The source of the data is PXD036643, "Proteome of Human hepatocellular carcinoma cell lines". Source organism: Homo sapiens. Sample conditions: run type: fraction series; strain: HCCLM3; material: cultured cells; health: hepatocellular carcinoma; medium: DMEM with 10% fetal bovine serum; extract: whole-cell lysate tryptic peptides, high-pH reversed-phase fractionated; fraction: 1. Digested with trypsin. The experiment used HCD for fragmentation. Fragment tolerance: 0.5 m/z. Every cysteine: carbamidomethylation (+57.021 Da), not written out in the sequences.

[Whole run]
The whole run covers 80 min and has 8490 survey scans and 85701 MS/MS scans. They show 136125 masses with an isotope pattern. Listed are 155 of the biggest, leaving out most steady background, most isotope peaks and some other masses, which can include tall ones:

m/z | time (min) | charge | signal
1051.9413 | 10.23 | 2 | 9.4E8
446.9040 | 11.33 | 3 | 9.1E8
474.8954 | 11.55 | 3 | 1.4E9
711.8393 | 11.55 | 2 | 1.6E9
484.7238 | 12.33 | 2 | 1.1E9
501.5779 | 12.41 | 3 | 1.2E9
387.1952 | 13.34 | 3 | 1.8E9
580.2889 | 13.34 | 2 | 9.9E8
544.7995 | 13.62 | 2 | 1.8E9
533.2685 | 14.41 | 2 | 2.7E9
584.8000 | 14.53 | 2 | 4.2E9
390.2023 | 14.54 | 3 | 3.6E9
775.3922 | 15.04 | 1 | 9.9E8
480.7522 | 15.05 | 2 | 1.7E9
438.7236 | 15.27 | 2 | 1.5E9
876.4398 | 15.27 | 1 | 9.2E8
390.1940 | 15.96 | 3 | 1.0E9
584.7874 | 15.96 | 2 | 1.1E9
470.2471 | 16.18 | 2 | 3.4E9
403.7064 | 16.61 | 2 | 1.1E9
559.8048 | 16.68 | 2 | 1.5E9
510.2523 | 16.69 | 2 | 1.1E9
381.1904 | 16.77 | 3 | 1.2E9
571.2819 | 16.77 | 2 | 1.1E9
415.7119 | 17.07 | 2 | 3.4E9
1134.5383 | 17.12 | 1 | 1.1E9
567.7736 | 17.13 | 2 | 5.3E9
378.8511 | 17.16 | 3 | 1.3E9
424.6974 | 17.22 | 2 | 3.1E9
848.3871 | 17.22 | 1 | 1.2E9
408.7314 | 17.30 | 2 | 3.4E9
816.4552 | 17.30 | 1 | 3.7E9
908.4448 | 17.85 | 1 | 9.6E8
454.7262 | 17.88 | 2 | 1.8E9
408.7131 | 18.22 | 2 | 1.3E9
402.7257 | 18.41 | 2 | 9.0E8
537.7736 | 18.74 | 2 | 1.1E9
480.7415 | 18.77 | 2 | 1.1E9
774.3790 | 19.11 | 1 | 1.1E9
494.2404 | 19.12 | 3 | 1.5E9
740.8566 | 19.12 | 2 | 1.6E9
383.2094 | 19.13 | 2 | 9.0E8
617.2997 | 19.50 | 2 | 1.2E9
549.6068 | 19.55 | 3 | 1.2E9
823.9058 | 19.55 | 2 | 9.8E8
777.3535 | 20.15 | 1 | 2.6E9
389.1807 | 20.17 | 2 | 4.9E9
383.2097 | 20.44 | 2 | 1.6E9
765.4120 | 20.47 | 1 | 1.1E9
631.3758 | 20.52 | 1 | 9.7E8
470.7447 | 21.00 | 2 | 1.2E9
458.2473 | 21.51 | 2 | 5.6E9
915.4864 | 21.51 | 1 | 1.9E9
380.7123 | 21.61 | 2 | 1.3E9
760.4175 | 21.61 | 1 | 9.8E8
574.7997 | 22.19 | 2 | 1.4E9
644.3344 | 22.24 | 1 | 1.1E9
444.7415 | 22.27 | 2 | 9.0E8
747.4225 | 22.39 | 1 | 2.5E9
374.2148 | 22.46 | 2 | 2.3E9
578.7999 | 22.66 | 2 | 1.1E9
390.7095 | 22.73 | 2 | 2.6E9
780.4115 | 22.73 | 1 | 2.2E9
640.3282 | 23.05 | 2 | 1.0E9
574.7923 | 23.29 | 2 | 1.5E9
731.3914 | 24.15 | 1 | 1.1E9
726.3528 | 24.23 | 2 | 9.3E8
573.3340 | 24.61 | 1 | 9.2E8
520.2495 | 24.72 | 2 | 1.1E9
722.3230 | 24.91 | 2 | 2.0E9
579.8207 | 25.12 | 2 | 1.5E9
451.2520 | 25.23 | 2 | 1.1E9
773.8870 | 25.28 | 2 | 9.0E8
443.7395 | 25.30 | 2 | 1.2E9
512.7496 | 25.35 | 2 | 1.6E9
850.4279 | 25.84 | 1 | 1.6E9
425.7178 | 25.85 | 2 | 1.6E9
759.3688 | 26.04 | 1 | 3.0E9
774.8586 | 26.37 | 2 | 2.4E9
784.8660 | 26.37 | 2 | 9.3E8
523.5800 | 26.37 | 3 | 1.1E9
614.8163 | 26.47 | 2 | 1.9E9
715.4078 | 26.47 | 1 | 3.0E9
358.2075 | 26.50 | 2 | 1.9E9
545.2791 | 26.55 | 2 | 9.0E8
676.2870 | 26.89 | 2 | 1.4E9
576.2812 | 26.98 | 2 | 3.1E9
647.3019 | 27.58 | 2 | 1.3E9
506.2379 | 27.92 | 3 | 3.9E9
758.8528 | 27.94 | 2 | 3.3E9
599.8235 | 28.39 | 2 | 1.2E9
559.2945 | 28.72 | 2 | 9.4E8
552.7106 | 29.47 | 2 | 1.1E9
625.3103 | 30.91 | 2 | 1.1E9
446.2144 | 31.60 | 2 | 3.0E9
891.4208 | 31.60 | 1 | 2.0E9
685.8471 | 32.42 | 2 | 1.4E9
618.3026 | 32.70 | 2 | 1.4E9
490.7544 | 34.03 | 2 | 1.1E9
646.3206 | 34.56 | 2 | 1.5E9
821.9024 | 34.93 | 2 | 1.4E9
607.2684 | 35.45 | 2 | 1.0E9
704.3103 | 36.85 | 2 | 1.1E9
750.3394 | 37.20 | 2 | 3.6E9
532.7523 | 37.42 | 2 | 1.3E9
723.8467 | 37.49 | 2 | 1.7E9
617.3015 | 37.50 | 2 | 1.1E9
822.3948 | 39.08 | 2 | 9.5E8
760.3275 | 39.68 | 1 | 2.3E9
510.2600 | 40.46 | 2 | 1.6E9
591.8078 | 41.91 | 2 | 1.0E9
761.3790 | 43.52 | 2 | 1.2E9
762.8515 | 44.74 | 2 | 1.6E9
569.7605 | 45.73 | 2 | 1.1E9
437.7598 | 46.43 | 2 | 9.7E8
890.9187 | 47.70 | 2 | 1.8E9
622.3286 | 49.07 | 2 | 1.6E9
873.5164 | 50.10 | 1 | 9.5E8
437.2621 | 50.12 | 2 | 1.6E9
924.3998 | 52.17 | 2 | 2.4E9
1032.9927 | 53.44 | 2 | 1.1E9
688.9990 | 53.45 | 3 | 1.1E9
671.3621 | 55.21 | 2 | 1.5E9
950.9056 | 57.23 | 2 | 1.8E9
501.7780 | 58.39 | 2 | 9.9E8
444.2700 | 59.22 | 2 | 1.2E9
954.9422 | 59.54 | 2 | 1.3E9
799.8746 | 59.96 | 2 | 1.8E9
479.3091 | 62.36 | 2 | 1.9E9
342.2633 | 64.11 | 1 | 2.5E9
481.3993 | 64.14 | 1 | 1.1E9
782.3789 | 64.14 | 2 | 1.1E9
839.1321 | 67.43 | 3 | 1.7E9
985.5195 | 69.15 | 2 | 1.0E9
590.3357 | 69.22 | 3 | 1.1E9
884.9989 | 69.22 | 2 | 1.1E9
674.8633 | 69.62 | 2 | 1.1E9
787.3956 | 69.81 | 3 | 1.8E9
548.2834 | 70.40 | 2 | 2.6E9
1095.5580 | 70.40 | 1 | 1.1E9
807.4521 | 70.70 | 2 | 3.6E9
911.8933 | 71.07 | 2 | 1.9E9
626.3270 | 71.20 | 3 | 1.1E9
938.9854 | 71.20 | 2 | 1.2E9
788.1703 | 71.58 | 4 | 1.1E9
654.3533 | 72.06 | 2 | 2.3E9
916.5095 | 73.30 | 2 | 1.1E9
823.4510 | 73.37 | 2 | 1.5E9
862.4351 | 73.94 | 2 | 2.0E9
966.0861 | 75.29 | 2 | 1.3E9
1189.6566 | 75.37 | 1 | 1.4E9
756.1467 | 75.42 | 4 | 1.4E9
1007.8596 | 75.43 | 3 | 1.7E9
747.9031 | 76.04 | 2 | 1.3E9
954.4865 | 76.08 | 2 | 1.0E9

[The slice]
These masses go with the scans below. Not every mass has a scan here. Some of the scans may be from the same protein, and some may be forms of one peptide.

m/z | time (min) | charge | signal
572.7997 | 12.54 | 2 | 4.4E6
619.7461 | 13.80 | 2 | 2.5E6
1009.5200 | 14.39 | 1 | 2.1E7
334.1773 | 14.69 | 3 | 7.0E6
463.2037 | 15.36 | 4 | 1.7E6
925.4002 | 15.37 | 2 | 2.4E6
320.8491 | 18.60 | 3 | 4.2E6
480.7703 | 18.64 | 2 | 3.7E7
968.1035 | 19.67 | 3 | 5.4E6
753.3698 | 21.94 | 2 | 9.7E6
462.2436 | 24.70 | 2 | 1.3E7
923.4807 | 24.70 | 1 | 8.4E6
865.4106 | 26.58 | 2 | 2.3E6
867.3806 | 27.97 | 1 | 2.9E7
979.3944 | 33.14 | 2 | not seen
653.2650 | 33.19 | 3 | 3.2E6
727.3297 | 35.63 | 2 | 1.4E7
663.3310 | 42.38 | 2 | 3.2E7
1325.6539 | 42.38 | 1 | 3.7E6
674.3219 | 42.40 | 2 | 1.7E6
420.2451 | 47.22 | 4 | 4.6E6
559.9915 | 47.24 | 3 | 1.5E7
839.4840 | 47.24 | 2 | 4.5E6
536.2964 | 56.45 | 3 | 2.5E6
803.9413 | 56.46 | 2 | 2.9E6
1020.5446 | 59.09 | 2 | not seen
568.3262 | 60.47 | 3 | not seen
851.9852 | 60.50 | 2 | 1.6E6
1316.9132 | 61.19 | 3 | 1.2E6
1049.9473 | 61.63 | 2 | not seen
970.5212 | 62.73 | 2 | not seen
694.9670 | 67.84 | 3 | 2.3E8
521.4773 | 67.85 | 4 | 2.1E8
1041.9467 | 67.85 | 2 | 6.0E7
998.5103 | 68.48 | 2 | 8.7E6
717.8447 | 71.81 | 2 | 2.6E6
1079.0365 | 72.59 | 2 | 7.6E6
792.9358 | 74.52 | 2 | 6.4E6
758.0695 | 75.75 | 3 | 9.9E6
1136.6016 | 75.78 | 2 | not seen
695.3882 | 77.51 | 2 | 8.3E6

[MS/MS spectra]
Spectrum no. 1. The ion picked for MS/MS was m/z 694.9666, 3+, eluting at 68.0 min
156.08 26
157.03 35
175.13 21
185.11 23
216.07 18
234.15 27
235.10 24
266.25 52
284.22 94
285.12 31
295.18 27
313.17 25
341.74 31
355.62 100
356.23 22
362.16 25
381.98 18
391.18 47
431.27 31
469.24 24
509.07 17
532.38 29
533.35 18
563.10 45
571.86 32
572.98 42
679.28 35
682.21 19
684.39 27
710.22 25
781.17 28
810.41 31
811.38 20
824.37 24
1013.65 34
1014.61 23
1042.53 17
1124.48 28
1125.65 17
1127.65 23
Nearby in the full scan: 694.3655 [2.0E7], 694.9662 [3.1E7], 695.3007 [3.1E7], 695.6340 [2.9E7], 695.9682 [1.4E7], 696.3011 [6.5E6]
Peak annotations: 284.22 -> y2, 431.27 -> y3, 216.07 -> y3(2+), 532.38 -> y4, 679.28 -> y5, 810.41 -> y6, 1042.53 -> y8, 185.11 -> b2, 313.17 -> b3, 710.22 -> b6, 355.62 -> b6(2+), 781.17 -> b7, 571.86 -> b10(2+), 266.25 -> y2-H2O, 295.18 -> b3-H2O, 1124.48 -> b10-H2O, 157.03 -> a2, 391.18 -> b7(2+) or y9(3+), 811.38 -> y6+i, 1125.65 -> b10-H2O+i
Shortlist: {"PSQMEHAMETMMFTFHK": "very high"}
Protein: Protein S100-A10 (S100A10, P60903)

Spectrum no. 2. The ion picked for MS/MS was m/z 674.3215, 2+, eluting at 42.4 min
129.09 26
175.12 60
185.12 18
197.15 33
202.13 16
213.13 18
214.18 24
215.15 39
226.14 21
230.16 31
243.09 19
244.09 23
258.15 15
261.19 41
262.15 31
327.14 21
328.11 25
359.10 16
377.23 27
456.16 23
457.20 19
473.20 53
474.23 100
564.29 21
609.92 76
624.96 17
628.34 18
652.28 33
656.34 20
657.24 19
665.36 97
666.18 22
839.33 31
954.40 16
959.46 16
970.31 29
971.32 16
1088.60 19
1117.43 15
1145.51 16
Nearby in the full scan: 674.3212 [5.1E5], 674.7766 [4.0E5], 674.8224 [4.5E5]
Peak annotations: 175.12 -> y1, 954.40 -> y8, 609.92 -> y10(2+), 243.09 -> b2, 656.34 -> b5, 244.09 -> y2-H2O, 215.15 -> a2, 628.34 -> a5, 1145.51 -> a10, 665.36 -> precursor-H2O(2+)
Shortlist: {"EIEYVETVTSR with a sodium ion in place of a proton (+21.982 Da); the site is not settled": "moderate", "QTDQGSMQIPSR": "very low"}
The fragments do not clearly separate these candidates.
Protein: BAR/IMD domain-containing adapter protein 2-like 1 (BAIAP2L1, Q9UHR4), if the peptide is right

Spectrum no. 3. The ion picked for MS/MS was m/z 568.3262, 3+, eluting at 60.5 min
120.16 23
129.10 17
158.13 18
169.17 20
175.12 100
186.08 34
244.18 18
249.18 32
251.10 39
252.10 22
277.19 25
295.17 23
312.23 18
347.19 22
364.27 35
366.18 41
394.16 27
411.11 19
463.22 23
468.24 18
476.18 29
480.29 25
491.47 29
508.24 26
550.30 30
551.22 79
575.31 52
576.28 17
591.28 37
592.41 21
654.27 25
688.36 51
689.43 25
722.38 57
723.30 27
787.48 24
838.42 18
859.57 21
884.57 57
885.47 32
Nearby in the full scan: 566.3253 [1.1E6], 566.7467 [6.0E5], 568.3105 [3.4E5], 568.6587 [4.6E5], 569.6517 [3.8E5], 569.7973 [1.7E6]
Peak annotations: 175.12 -> y1, 347.19 -> y3, 476.18 -> y4, 575.31 -> y5, 688.36 -> y6, 787.48 -> y7, 394.16 -> y7(2+), 884.57 -> y8, 491.47 -> y9(2+), 251.10 -> b2, 364.27 -> b3, 463.22 -> b4, 591.28 -> b5, 722.38 -> b6, 508.24 -> b9(2+), 158.13 -> y1-NH3, 576.28 -> y5+i, 689.43 -> y6+i, 723.30 -> b6+i, 885.47 -> y8+i
Shortlist: {"LHLVQMPPVIVETAR": "very high"}
Protein: Phosphatidylinositol 4-kinase type 2-alpha (PI4K2A, Q9BTU6)

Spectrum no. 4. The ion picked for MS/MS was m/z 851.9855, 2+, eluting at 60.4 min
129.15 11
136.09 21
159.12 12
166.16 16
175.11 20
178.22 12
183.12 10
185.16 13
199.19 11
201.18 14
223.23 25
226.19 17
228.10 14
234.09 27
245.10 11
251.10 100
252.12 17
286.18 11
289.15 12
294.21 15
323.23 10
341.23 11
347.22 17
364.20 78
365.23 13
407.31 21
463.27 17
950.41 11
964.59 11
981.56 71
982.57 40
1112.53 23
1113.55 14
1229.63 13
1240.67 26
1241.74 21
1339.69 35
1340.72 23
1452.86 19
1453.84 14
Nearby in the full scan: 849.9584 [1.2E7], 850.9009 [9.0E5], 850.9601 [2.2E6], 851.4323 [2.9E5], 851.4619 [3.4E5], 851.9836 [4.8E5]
The same neutral mass as scan 3, in a different charge state and at about the same time. Shared peaks include scan 3's b2, b3, b4, y1 and y3.
Peak annotations: 175.11 -> y1, 347.22 -> y3, 981.56 -> y9, 1112.53 -> y10, 1240.67 -> y11, 1339.69 -> y12, 1452.86 -> y13, 251.10 -> b2, 364.20 -> b3, 463.27 -> b4, 228.10 -> y2-H2O, 964.59 -> y9-NH3, 234.09 -> b2-NH3, 223.23 -> a2, 365.23 -> b3+i, 982.57 -> y9+i, 1113.55 -> y10+i, 1241.74 -> y11+i, 1340.72 -> y12+i, 1453.84 -> y13+i
Shortlist: {"LHLVQMPPVIVETAR": "very high"}
Protein: Phosphatidylinositol 4-kinase type 2-alpha (PI4K2A, Q9BTU6)

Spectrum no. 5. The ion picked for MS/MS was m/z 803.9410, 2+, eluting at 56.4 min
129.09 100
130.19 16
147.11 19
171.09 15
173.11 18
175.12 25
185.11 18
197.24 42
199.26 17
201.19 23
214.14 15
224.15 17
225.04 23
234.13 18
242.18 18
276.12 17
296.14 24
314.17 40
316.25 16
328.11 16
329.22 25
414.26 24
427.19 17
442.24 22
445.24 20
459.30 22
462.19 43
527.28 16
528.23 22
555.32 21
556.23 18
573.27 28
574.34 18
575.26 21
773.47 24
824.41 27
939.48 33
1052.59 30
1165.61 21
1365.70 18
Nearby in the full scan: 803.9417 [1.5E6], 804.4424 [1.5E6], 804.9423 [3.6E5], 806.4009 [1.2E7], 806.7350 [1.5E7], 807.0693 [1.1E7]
Peak annotations: 147.11 -> y1, 234.13 -> y2, 462.19 -> y4, 824.41 -> y7, 939.48 -> y8, 1052.59 -> y9, 1165.61 -> y10, 1365.70 -> y12, 242.18 -> b2, 329.22 -> b3, 442.24 -> b4, 555.32 -> b5, 129.09 -> y1-H2O, 445.24 -> y4-NH3, 573.27 -> y5-NH3, 224.15 -> b2-H2O, 225.04 -> b2-NH3, 214.14 -> a2, 414.26 -> a4
Shortlist: {"KLSLLIDSFQNNSK": "very high"}
Protein: Lipid droplet assembly factor 1 (LDAF1, Q96B96)

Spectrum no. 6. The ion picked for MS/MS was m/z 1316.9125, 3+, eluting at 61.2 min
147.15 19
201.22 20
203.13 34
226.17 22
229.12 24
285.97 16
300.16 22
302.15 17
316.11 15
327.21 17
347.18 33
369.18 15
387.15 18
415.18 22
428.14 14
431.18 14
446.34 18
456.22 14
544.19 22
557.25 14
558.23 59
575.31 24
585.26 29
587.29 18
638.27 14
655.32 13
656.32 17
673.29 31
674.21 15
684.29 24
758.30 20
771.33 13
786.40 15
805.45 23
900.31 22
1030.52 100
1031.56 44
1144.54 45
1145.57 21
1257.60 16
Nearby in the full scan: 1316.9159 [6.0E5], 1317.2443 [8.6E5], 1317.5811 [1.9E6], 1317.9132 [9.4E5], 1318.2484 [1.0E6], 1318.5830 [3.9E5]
Peak annotations: 147.15 -> y1, 347.18 -> y3, 446.34 -> y4, 575.31 -> y5, 805.45 -> y7, 1030.52 -> y9, 1144.54 -> y10, 1257.60 -> y11, 758.30 -> y13(2+), 203.13 -> b2, 302.15 -> b3, 431.18 -> b4, 557.25 -> y5-H2O, 558.23 -> y5-NH3, 684.29 -> b7-H2O, 587.29 -> a6, 1031.56 -> y9+i, 1145.57 -> y10+i
Shortlist: {"MAVESPSDSAENGQQIMDEPMGEEEINPQTEEVSIK": "high"}
Protein: Ribosomal protein S6 kinase alpha-3 (RPS6KA3, P51812)

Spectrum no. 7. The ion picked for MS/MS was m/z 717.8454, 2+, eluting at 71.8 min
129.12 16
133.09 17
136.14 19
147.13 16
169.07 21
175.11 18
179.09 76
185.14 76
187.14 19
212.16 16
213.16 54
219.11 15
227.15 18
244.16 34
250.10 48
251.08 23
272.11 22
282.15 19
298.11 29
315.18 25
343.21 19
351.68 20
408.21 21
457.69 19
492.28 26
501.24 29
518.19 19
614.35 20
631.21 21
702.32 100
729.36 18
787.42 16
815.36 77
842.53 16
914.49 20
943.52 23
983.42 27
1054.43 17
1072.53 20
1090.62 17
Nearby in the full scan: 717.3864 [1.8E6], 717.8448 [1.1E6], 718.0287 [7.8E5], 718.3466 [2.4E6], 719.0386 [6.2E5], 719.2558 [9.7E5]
Peak annotations: 179.09 -> y1, 250.10 -> y2, 298.11 -> b2, 518.19 -> b4, 631.21 -> b5, 702.32 -> b6, 351.68 -> b6(2+), 815.36 -> b7, 408.21 -> b7(2+), 914.49 -> b8, 457.69 -> b8(2+), 1072.53 -> b10, 983.42 -> b9-H2O, 1054.43 -> b10-H2O, 787.42 -> a7, 501.24 -> b9(2+) or b4-NH3, 136.14 -> Imm-Y
Shortlist: {"HCGYLALVSALAC": "very high"}
Protein: ATP-dependent 6-phosphofructokinase, platelet type (PFKP, Q01813)

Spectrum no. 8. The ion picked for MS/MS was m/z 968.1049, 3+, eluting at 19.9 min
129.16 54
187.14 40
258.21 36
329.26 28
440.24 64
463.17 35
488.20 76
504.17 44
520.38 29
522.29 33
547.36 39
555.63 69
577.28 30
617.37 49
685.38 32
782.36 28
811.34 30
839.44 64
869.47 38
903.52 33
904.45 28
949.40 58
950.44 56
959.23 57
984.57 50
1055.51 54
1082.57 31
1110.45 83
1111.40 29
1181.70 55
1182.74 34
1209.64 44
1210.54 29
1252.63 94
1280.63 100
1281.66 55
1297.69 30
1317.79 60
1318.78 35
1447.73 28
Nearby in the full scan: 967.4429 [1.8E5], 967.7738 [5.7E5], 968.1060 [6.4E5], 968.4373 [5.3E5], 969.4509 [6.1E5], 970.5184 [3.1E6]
Peak annotations: none
Shortlist: no peptide assigned

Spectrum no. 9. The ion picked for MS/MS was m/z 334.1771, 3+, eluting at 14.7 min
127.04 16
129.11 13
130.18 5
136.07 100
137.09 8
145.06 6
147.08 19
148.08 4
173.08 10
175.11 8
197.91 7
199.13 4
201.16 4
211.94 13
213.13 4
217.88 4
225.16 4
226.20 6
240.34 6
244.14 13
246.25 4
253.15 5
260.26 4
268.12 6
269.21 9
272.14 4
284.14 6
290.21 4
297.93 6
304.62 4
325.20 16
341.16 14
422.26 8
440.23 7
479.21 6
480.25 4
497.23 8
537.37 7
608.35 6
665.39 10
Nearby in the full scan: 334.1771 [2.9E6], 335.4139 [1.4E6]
Peak annotations: none
Shortlist: unidentified

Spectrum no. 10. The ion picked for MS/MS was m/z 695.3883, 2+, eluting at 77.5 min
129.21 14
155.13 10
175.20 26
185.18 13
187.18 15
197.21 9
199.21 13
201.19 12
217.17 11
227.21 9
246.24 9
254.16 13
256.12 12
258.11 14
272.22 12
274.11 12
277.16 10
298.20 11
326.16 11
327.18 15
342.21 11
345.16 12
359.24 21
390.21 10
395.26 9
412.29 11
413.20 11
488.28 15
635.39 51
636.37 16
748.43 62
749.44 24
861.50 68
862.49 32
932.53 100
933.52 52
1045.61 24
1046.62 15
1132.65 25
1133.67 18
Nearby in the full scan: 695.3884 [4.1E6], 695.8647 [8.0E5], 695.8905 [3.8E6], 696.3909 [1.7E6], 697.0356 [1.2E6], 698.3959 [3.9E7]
Peak annotations: 175.20 -> y1, 246.24 -> y2, 359.24 -> y3, 488.28 -> y4, 635.39 -> y5, 748.43 -> y6, 861.50 -> y7, 932.53 -> y8, 1045.61 -> y9, 1132.65 -> y10, 129.21 -> b2, 258.11 -> b3, 345.16 -> b4, 342.21 -> y3-NH3, 327.18 -> b4-H2O, 636.37 -> y5+i, 749.44 -> y6+i, 862.49 -> y7+i, 933.52 -> y8+i, 1046.62 -> y9+i, 1133.67 -> y10+i
Shortlist: {"AGESLALLFELAR": "very high"}
Protein: Interferon-related developmental regulator 1 (IFRD1, O00458)

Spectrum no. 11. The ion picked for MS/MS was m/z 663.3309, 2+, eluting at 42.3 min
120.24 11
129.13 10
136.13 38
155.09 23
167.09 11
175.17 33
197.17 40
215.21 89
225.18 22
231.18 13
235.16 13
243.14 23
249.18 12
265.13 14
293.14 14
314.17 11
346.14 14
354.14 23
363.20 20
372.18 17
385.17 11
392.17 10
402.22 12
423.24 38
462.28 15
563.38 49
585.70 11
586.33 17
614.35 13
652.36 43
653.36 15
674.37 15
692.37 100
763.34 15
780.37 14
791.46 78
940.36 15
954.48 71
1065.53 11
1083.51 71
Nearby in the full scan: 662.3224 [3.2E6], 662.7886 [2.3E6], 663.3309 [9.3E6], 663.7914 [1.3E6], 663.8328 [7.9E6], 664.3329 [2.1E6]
Peak annotations: 175.17 -> y1, 363.20 -> y3, 462.28 -> y4, 563.38 -> y5, 692.37 -> y6, 791.46 -> y7, 954.48 -> y8, 1083.51 -> y9, 243.14 -> b2, 372.18 -> b3, 763.34 -> b6, 346.14 -> y3-NH3, 674.37 -> y6-H2O, 1065.53 -> y9-H2O, 225.18 -> b2-H2O, 354.14 -> b3-H2O, 215.21 -> a2, 136.13 -> Imm-Y
Shortlist: {"EIEYVETVTSR": "very high"}
Protein: BAR/IMD domain-containing adapter protein 2-like 1 (BAIAP2L1, Q9UHR4)

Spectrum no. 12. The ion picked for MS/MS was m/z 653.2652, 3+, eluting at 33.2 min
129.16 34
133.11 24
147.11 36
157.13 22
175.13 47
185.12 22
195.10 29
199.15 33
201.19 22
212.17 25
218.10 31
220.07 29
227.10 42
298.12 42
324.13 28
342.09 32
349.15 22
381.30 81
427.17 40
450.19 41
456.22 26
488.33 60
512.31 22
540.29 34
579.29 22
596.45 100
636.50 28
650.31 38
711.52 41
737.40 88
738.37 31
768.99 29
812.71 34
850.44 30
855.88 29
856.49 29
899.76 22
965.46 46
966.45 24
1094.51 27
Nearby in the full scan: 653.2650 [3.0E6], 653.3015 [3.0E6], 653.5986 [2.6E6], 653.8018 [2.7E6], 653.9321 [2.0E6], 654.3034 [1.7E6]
Peak annotations: 175.13 -> y1, 381.30 -> y6(2+), 488.33 -> y8(2+), 596.45 -> y10(2+), 711.52 -> y12(2+), 768.99 -> y13(2+), 812.71 -> y14(2+), 855.88 -> y15(2+), 899.76 -> y16(2+), 157.13 -> y1-H2O, 133.11 -> a1, 220.07 -> a2
Shortlist: {"CSSSDDDTDVDMEGLRR": "very high"}
Protein: Pre-B-cell leukemia transcription factor-interacting protein 1 (PBXIP1, Q96AQ6)

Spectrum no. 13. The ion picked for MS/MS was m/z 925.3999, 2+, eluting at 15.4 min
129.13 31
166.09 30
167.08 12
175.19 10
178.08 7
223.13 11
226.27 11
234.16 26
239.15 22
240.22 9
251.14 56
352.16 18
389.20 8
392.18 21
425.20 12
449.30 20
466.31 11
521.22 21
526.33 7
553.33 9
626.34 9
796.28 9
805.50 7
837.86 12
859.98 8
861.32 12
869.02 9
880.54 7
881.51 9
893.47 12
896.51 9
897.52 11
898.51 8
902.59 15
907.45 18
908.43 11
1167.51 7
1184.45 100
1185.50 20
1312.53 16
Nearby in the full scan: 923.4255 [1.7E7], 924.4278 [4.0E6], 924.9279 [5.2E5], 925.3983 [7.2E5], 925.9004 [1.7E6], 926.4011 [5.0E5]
Peak annotations: 175.19 -> y1, 392.18 -> y3, 521.22 -> y4, 796.28 -> y6, 1184.45 -> y9, 1312.53 -> y10, 869.02 -> y14(2+), 251.14 -> b2, 352.16 -> b3, 1167.51 -> y9-NH3, 859.98 -> y14-H2O(2+), 234.16 -> b2-NH3, 223.13 -> a2, 1185.50 -> y9+i
Shortlist: {"IHTGEKPYQCDECGR": "high"}

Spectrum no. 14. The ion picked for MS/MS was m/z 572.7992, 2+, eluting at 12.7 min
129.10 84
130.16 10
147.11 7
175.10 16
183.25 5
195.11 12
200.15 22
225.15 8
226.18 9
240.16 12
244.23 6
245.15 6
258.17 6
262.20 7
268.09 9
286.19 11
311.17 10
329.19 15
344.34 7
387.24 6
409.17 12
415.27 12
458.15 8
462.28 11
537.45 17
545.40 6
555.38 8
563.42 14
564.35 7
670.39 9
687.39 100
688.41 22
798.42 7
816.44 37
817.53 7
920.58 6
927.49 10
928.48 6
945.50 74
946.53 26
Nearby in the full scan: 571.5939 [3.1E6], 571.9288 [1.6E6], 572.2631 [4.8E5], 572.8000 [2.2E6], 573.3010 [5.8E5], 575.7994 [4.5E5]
Peak annotations: 175.10 -> y1, 262.20 -> y2, 462.28 -> y4, 687.39 -> y6, 344.34 -> y6(2+), 816.44 -> y7, 945.50 -> y8, 537.45 -> y9(2+), 200.15 -> b2, 329.19 -> b3, 458.15 -> b4, 555.38 -> b5, 244.23 -> y2-H2O, 670.39 -> y6-NH3, 798.42 -> y7-H2O, 927.49 -> y8-H2O, 183.25 -> b2-NH3, 311.17 -> b3-H2O, 688.41 -> y6+i, 817.53 -> y7+i, 946.53 -> y8+i
Shortlist: {"AKEEPQSISR": "very high"}
Protein: Lipid droplet assembly factor 1 (LDAF1, Q96B96)

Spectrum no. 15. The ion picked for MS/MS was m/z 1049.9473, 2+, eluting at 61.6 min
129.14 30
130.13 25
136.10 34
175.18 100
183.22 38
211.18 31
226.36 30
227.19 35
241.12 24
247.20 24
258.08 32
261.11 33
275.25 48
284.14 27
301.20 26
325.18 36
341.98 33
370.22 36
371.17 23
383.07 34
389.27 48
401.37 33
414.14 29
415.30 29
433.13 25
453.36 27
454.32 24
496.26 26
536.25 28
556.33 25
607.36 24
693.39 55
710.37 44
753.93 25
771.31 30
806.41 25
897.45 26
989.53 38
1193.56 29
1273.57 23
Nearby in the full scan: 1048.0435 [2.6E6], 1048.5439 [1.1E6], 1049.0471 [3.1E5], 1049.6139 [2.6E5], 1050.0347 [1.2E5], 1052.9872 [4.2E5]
Peak annotations: 284.14 -> y2, 710.37 -> b6, 129.14 -> y1-H2O, 414.14 -> y3-NH3, 556.33 -> b5-NH3, 693.39 -> b6-NH3
Shortlist: {"PSQMEHAM(ox)ETMMFTFHK": "very low", "PSQMEHAMETMM(ox)FTFHK": "very low", "PSQMEHAMETM(ox)MFTFHK": "very low"}
The site of the modification is ambiguous.
Protein: Protein S100-A10 (S100A10, P60903), if the peptide is right

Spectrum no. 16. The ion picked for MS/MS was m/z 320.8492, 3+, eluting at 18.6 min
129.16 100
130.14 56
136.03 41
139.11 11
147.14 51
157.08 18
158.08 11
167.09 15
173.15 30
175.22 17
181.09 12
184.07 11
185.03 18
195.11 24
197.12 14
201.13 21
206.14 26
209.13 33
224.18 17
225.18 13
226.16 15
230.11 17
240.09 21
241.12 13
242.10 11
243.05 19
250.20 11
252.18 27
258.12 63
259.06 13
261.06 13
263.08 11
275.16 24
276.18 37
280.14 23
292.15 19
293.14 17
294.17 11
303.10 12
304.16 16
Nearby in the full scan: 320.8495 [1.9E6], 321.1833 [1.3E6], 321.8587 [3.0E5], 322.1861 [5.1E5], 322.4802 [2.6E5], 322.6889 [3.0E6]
Peak annotations: 147.14 -> y1, 276.18 -> y2, 129.16 -> y1-H2O
Shortlist: {"NKLESLEK": "very high"}
Protein: BAR/IMD domain-containing adapter protein 2-like 1 (BAIAP2L1, Q9UHR4)

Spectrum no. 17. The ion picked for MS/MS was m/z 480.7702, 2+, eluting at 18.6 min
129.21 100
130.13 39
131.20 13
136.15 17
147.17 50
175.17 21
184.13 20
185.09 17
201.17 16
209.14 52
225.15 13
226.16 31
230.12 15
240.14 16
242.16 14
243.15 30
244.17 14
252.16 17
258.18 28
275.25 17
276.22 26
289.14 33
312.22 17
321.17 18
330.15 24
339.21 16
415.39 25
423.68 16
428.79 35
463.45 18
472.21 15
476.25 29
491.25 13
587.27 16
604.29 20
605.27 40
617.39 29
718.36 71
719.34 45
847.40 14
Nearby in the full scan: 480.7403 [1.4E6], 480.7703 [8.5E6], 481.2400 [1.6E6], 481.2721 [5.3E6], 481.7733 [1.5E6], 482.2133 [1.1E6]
Peak annotations: 147.17 -> y1, 276.22 -> y2, 476.25 -> y4, 605.27 -> y5, 718.36 -> y6, 423.68 -> y7(2+), 243.15 -> b2, 258.18 -> y2-H2O, 587.27 -> y5-H2O, 225.15 -> b2-H2O, 226.16 -> b2-NH3, 339.21 -> b3-NH3
Shortlist: {"NKLESLEK": "very high"}
Protein: BAR/IMD domain-containing adapter protein 2-like 1 (BAIAP2L1, Q9UHR4)

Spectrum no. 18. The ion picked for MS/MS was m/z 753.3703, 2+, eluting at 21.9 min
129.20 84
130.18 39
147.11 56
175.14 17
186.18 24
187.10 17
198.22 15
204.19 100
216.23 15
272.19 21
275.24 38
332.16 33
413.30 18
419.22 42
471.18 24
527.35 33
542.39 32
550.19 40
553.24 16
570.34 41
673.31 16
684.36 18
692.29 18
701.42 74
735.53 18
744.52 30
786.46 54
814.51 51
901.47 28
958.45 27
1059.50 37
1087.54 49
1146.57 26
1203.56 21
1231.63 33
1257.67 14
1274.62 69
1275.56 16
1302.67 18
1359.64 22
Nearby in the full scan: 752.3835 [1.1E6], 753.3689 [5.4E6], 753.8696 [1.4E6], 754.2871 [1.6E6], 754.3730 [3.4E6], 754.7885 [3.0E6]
Peak annotations: 147.11 -> y1, 204.19 -> y2, 275.24 -> y3, 332.16 -> y4, 419.22 -> y5, 692.29 -> y8, 272.19 -> b2, 471.18 -> b4, 570.34 -> b5, 701.42 -> b6, 814.51 -> b7, 901.47 -> b8, 958.45 -> b9, 1087.54 -> b10, 1231.63 -> b12, 1302.67 -> b13, 1359.64 -> b14, 186.18 -> y2-H2O, 553.24 -> b5-NH3, 684.36 -> b6-NH3, 673.31 -> a6, 1146.57 -> a11, 1203.56 -> a12, 129.20 -> a1 or y1-H2O, 744.52 -> precursor-H2O(2+)
Shortlist: {"RDQAVMISGESGAGK": "very high"}
Protein: Unconventional myosin-Ic (MYO1C, O00159)

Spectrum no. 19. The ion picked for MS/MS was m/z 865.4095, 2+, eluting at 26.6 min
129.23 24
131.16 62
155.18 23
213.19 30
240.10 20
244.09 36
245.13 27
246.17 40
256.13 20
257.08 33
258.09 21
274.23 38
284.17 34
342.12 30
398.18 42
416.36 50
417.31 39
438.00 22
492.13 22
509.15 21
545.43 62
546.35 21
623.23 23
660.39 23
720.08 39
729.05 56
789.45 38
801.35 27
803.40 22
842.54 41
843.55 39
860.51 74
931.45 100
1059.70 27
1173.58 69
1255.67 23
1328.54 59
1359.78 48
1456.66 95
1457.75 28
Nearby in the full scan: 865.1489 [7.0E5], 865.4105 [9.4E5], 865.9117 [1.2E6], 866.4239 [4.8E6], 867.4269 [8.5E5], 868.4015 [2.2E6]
Peak annotations: 416.36 -> y3, 545.43 -> y4, 660.39 -> y5, 789.45 -> y6, 860.51 -> y7, 931.45 -> y8, 1059.70 -> y9, 1173.58 -> y10, 1359.78 -> y12, 1456.66 -> y13, 729.05 -> y13(2+), 274.23 -> b2, 129.23 -> y1-H2O, 256.13 -> b2-H2O, 246.17 -> a2, 546.35 -> y4+i, 1457.75 -> y13+i
Shortlist: {"ICPGENQAAEDELRK": "very high"}
Protein: Mismatch repair endonuclease PMS2 (PMS2, P54278)

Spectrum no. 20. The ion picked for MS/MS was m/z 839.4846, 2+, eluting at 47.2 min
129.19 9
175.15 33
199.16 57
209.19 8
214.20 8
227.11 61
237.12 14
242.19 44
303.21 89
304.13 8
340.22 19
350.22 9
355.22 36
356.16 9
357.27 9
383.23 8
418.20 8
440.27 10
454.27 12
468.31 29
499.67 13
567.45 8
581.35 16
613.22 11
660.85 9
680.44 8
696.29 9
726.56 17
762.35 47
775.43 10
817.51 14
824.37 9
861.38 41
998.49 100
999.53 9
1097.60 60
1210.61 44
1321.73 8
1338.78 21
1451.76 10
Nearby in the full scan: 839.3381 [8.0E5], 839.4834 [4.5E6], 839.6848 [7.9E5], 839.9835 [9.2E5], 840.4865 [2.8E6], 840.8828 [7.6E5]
Peak annotations: 175.15 -> y1, 303.21 -> y2, 418.20 -> y3, 762.35 -> y6, 861.38 -> y7, 998.49 -> y8, 499.67 -> y8(2+), 1097.60 -> y9, 1210.61 -> y10, 1338.78 -> y11, 1451.76 -> y12, 726.56 -> y12(2+), 227.11 -> b2, 340.22 -> b3, 468.31 -> b4, 581.35 -> b5, 680.44 -> b6, 817.51 -> b7, 1321.73 -> y11-NH3, 660.85 -> y11-H2O(2+), 209.19 -> b2-H2O, 199.16 -> a2, 440.27 -> a4, 999.53 -> y8+i
Shortlist: {"LILQLVHVSQEDKR": "very high"}
Protein: Dynamin-1-like protein (DNM1L, O00429)

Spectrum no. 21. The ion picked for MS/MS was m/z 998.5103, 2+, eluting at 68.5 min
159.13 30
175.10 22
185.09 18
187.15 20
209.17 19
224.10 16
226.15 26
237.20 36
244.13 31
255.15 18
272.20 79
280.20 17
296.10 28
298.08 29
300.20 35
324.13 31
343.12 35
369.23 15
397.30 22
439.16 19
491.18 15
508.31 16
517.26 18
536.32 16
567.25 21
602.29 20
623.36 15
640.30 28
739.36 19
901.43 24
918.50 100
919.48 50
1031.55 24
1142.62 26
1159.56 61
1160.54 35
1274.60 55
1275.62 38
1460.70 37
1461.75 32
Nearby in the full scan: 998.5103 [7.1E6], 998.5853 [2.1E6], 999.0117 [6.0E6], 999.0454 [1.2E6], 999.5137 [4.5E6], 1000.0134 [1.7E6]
Peak annotations: 175.10 -> y1, 918.50 -> y7, 1031.55 -> y8, 1159.56 -> y9, 1274.60 -> y10, 1460.70 -> y11, 300.20 -> b2, 536.32 -> b4, 901.43 -> y7-NH3, 1142.62 -> y9-NH3, 272.20 -> a2, 508.31 -> a4, 919.48 -> y7+i, 1160.54 -> y9+i, 1275.62 -> y10+i, 1461.75 -> y11+i
Shortlist: {"WIVHWDQLPQYQLNR": "very high"}
Protein: Ribosomal protein S6 kinase alpha-3 (RPS6KA3, P51812)

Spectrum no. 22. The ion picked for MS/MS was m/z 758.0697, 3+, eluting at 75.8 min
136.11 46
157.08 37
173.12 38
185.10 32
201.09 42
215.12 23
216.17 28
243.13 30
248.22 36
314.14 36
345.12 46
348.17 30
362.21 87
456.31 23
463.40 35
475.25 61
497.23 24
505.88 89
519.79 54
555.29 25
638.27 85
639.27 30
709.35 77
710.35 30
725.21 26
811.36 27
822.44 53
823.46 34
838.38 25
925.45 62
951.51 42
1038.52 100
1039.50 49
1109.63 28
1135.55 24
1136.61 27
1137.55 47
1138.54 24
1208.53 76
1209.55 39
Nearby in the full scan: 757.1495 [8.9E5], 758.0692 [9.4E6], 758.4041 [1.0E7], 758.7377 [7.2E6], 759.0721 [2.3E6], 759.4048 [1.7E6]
Peak annotations: 248.22 -> y2, 362.21 -> y3, 475.25 -> y4, 638.27 -> y5, 709.35 -> y6, 822.44 -> y7, 951.51 -> y8, 1135.55 -> y10, 725.21 -> y19(3+), 201.09 -> b2, 811.36 -> b7, 925.45 -> b8, 463.40 -> b8(2+), 1038.52 -> b9, 519.79 -> b9(2+), 1137.55 -> b10, 1208.53 -> b11, 173.12 -> a2, 136.11 -> Imm-Y, 639.27 -> y5+i, 710.35 -> y6+i, 823.46 -> y7+i, 1039.50 -> b9+i, 1138.54 -> b10+i, 1209.55 -> b11+i
Shortlist: {"VTNEMVHNLVAIELAYINTK": "very high"}
Protein: Dynamin-1-like protein (DNM1L, O00429)

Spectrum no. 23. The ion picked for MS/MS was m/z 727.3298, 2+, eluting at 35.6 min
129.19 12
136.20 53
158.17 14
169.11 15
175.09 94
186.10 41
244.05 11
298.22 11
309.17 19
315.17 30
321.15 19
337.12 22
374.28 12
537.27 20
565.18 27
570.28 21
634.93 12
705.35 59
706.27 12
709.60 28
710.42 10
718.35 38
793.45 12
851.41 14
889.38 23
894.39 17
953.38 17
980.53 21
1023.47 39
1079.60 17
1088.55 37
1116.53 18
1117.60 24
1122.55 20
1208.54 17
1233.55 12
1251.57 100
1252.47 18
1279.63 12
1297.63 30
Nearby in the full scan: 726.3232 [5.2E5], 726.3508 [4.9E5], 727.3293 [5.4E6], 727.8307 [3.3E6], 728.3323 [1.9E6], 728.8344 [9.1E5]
Peak annotations: 175.09 -> y1, 889.38 -> y7, 1117.60 -> y9, 634.93 -> y10(2+), 186.10 -> b2, 337.12 -> b3, 565.18 -> b5, 953.38 -> b9, 1116.53 -> b10, 1279.63 -> b11, 321.15 -> y2-NH3, 169.11 -> b2-NH3, 309.17 -> a3, 537.27 -> a5, 158.17 -> a2 or y1-NH3, 1251.57 -> y10-NH3 or a11, 718.35 -> precursor-H2O(2+), 136.20 -> Imm-Y
Shortlist: {"GQEVETSVTYYR with a sodium ion in place of a proton (+21.982 Da); the site is not settled": "high"}
Protein: Cytochrome b5 type B (CYB5B, O43169)

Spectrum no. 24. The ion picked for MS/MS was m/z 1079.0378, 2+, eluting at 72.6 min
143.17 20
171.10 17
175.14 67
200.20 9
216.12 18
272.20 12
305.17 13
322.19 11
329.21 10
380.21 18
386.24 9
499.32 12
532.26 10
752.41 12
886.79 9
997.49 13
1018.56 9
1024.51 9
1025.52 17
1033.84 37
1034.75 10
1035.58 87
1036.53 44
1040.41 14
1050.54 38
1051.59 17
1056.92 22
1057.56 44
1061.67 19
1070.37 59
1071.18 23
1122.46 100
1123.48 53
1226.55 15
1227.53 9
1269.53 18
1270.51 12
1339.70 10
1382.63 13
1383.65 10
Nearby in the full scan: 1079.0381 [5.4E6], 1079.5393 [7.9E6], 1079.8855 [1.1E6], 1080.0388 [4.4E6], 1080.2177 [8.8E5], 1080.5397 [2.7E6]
Peak annotations: 175.14 -> y1, 322.19 -> y2, 1035.58 -> y10, 886.79 -> y17(2+), 1050.54 -> y20(2+), 171.10 -> b2, 272.20 -> b3, 386.24 -> b4, 499.32 -> b5, 1122.46 -> b11, 305.17 -> y2-NH3, 532.26 -> y4-NH3, 1018.56 -> y10-NH3, 1269.53 -> y13-NH3, 1382.63 -> y14-NH3, 143.17 -> a2, 1070.37 -> precursor-H2O(2+), 1036.53 -> y10+i, 1123.48 -> b11+i, 1270.51 -> y13-NH3+i, 1383.65 -> y14-NH3+i
Shortlist: {"GITNLCVIGGDGSLTGANLFR plus a sodium ion in place of a proton (+21.982 Da), site not determined": "very low", "GITNLCVIGGDGSLTGANIFR, carrying a sodium ion in place of a proton (+21.982 Da) at an undetermined site": "very low"}
The I/L forms fit the peaks equally well.
Protein: ATP-dependent 6-phosphofructokinase, platelet type (PFKP, Q01813) (or a close relative), if the peptide is right

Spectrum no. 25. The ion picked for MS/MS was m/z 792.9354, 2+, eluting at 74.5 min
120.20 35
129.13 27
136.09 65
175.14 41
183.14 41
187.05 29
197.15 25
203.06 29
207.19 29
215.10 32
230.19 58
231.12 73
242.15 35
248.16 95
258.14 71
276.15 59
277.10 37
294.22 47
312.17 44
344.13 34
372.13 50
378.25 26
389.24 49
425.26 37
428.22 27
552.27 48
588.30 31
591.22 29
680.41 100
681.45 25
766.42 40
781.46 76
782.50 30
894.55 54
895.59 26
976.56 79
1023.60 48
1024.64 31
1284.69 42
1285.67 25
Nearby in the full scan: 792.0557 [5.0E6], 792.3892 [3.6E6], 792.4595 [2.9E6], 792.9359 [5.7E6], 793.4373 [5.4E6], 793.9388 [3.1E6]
Peak annotations: 552.27 -> y4, 766.42 -> y6, 976.56 -> y8, 129.13 -> y1-H2O, 258.14 -> b2-H2O, 428.22 -> b4-H2O, 591.22 -> b5-H2O, 248.16 -> a2, 276.15 -> y2 or b2, 389.24 -> y3 or b3, 120.20 -> Imm-F, 136.09 -> Imm-Y
Shortlist: {"QFIGYPITLYLEK": "low", "QFLGYPITLYLEK": "very low"}
The I/L forms fit the peaks equally well.
Protein: Heat shock protein HSP 90-beta (HSP90AB1, P08238) (or a close relative)

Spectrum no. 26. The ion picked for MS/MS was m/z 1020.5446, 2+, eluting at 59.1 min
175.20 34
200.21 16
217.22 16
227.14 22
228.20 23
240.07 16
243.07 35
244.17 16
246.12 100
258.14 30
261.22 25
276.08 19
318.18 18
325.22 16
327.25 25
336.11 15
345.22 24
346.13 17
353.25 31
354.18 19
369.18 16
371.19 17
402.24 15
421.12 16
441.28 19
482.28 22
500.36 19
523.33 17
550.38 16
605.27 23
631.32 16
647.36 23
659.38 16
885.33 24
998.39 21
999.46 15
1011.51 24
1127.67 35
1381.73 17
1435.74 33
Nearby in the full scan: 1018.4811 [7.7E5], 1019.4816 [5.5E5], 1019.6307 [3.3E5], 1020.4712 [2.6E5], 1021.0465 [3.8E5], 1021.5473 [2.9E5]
Peak annotations: 175.20 -> y1, 246.12 -> y2, 659.38 -> y7, 885.33 -> y9, 998.39 -> y10, 1435.74 -> y15, 336.11 -> b3, 605.27 -> b5, 1381.73 -> b13, 318.18 -> b3-H2O, 421.12 -> a4, 1127.67 -> a11, 1011.51 -> precursor-H2O(2+), 999.46 -> y10+i
Shortlist: {"FTSLRPLLGGIPESGGPDAR": "high"}
Protein: Nurim (NRM, Q8IXM6)

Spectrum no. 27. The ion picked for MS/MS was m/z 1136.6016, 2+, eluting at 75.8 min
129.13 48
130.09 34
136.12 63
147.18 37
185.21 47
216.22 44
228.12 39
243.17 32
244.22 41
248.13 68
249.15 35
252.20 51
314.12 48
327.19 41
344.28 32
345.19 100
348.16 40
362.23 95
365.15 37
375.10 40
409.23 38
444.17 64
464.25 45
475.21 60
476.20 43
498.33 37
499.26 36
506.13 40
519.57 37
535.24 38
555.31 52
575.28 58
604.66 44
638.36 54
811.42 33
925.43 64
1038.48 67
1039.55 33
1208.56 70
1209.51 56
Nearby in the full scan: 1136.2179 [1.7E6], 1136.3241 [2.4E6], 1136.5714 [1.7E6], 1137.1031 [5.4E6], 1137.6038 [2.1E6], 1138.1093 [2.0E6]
The same neutral mass as scan 22, at another charge and at about the same time. The peaks in common include scan 22's b7, b8, b9, b11, y2, y3, y4 and y5.
Peak annotations: 147.18 -> y1, 248.13 -> y2, 362.23 -> y3, 475.21 -> y4, 638.36 -> y5, 444.17 -> b4, 575.28 -> b5, 811.42 -> b7, 925.43 -> b8, 1038.48 -> b9, 1208.56 -> b11, 129.13 -> y1-H2O, 136.12 -> Imm-Y, 1039.55 -> b9+i, 1209.51 -> b11+i
Shortlist: {"VTNEMVHNLVAIELAYINTK": "very high"}
Protein: Dynamin-1-like protein (DNM1L, O00429)

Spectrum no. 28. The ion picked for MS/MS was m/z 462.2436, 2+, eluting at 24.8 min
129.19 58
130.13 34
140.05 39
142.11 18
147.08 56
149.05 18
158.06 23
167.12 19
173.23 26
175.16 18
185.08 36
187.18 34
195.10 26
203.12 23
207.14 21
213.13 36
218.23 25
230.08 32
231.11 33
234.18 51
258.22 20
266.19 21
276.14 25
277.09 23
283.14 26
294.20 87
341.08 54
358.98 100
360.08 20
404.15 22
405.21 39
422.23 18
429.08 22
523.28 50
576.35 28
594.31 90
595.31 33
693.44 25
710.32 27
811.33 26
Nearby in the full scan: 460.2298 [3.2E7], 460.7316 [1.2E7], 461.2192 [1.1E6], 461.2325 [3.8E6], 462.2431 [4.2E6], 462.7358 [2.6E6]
Peak annotations: 147.08 -> y1, 294.20 -> y2, 422.23 -> y3, 523.28 -> y4, 594.31 -> y5, 693.44 -> y6, 231.11 -> b2, 129.19 -> y1-H2O, 276.14 -> y2-H2O, 404.15 -> y3-H2O, 576.35 -> y5-H2O, 213.13 -> b2-H2O, 203.12 -> a2, 595.31 -> y5+i
Shortlist: {"ETVATQFK": "very high"}
Protein: Unconventional myosin-Ic (MYO1C, O00159)

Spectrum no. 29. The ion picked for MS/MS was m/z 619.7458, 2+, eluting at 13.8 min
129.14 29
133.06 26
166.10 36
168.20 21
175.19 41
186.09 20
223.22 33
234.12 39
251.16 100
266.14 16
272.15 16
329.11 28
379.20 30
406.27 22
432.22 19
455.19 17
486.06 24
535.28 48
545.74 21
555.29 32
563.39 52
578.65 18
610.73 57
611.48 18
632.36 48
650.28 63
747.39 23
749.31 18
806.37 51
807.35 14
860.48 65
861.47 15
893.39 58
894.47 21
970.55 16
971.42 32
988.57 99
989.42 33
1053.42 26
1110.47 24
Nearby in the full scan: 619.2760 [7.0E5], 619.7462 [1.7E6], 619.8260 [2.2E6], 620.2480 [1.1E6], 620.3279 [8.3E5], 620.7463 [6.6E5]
Peak annotations: 175.19 -> y1, 406.27 -> y3, 535.28 -> y4, 650.28 -> y5, 749.31 -> y6, 806.37 -> y7, 893.39 -> y8, 1053.42 -> y9, 1110.47 -> y10, 186.09 -> b2, 168.20 -> b2-H2O, 329.11 -> b3-NH3, 610.73 -> precursor-H2O(2+), 807.35 -> y7+i, 894.47 -> y8+i
Shortlist: {"QGCSGVDECAR": "very high"}
Protein: Pre-B-cell leukemia transcription factor-interacting protein 1 (PBXIP1, Q96AQ6)

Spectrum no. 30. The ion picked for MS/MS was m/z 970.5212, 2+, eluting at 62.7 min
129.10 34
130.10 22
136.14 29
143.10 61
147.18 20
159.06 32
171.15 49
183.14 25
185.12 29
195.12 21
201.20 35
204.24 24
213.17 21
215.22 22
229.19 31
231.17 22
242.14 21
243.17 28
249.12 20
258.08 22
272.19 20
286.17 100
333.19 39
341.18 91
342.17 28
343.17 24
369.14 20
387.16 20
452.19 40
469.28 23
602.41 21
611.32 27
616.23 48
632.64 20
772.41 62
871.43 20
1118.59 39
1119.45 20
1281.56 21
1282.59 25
Peak annotations: 147.18 -> y1, 333.19 -> y2, 243.17 -> b2, 1282.59 -> b12, 129.10 -> y1-H2O, 215.22 -> a2, 159.06 -> Imm-W
Shortlist: {"ELISGHGFAQNQLVIWK": "moderate"}
Protein: Cell division cycle protein 20 homolog (CDC20, Q12834), if the peptide is right

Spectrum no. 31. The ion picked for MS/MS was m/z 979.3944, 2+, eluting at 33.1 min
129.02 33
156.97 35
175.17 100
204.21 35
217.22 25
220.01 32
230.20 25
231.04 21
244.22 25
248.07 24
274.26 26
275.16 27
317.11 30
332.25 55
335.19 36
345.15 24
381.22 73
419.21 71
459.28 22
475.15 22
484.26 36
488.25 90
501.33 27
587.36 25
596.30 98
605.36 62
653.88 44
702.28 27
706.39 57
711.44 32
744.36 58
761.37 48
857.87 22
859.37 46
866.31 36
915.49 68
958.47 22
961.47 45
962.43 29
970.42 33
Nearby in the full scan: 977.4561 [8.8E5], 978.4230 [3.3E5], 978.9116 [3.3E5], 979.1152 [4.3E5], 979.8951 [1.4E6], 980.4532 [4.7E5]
Peak annotations: none
Shortlist: unidentified

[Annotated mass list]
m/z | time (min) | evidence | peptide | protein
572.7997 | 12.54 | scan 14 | AKEEPQSISR | LDAF1
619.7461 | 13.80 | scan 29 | QGCSGVDECAR | PBXIP1
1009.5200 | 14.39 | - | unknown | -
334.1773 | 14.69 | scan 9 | unknown | -
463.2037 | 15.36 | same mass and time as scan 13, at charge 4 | IHTGEKPYQCDECGR | -
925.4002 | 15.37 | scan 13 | IHTGEKPYQCDECGR | -
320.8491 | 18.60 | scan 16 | NKLESLEK | BAIAP2L1
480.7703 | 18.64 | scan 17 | NKLESLEK | BAIAP2L1
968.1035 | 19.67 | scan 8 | unknown | -
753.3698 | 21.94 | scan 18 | RDQAVMISGESGAGK | MYO1C
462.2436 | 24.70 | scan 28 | ETVATQFK | MYO1C
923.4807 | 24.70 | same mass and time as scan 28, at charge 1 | ETVATQFK | MYO1C
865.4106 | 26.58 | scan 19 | ICPGENQAAEDELRK | PMS2
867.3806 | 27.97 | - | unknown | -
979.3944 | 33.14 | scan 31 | unknown | -
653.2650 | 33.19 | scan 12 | CSSSDDDTDVDMEGLRR | PBXIP1
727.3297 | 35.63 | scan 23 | GQEVETSVTYYR plus a sodium ion in place of a proton (+21.982 Da), site not determined | CYB5B
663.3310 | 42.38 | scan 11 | EIEYVETVTSR | BAIAP2L1
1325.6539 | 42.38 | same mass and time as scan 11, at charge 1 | EIEYVETVTSR | BAIAP2L1
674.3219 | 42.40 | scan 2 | EIEYVETVTSR, carrying a sodium ion in place of a proton (+21.982 Da) at an undetermined site (uncertain) | BAIAP2L1, if the peptide is right
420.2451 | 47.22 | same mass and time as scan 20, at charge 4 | LILQLVHVSQEDKR | DNM1L
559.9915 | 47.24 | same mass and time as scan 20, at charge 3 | LILQLVHVSQEDKR | DNM1L
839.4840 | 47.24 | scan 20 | LILQLVHVSQEDKR | DNM1L
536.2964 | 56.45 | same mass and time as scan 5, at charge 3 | KLSLLIDSFQNNSK | LDAF1
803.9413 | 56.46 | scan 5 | KLSLLIDSFQNNSK | LDAF1
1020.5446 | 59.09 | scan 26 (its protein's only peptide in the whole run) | FTSLRPLLGGIPESGGPDAR | NRM (rests on one peptide)
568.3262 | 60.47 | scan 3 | LHLVQMPPVIVETAR | PI4K2A
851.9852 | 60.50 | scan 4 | LHLVQMPPVIVETAR | PI4K2A
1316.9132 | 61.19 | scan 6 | MAVESPSDSAENGQQIMDEPMGEEEINPQTEEVSIK | RPS6KA3
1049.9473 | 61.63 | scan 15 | PSQMEHAM(ox)ETMMFTFHK (only a guess) | S100A10, if the peptide is right
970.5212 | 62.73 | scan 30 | ELISGHGFAQNQLVIWK (uncertain) | CDC20, if the peptide is right
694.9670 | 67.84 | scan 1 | PSQMEHAMETMMFTFHK | S100A10
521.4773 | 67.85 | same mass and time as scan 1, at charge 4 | PSQMEHAMETMMFTFHK | S100A10
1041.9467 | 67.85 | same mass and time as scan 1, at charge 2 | PSQMEHAMETMMFTFHK | S100A10
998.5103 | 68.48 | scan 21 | WIVHWDQLPQYQLNR | RPS6KA3
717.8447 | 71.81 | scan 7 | HCGYLALVSALAC | PFKP
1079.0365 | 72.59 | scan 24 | GITNLCVIGGDGSLTGANLFR with a sodium ion in place of a proton (+21.982 Da) (unlocalised) (only a guess) | PFKP (or a close relative), if the peptide is right
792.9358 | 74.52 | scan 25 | QFIGYPITLYLEK (I or L uncertain) | HSP90AB1 (or a close relative)
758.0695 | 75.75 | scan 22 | VTNEMVHNLVAIELAYINTK | DNM1L
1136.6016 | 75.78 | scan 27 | VTNEMVHNLVAIELAYINTK | DNM1L
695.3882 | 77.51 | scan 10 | AGESLALLFELAR | IFRD1

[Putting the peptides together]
- Scans 5 and 14: 2 peptides of Lipid droplet assembly factor 1 (LDAF1, Q96B96). These scans cover residues 2-11 and 19-32 of its 161 residues.
- Scans 6 and 21: 2 peptides of Ribosomal protein S6 kinase alpha-3 (RPS6KA3, P51812). These scans cover residues 13-48 and 678-692 of its 740 residues.
- Scans 11, 16 and 17: 2 peptides of BAR/IMD domain-containing adapter protein 2-like 1 (BAIAP2L1, Q9UHR4). These scans cover residues 128-135 and 160-170 of its 511 residues. Scan 2 may belong here too.
- Scans 12 and 29: 2 peptides of Pre-B-cell leukemia transcription factor-interacting protein 1 (PBXIP1, Q96AQ6). These scans cover residues 145-161 and 586-596 of its 731 residues.
- Scans 18 and 28: 2 peptides of Unconventional myosin-Ic (MYO1C, O00159). These scans cover residues 132-146 and 598-605 of its 1063 residues.
- Scans 20, 22 and 27: 2 peptides of Dynamin-1-like protein (DNM1L, O00429). These scans cover residues 63-76 and 478-497 of its 736 residues.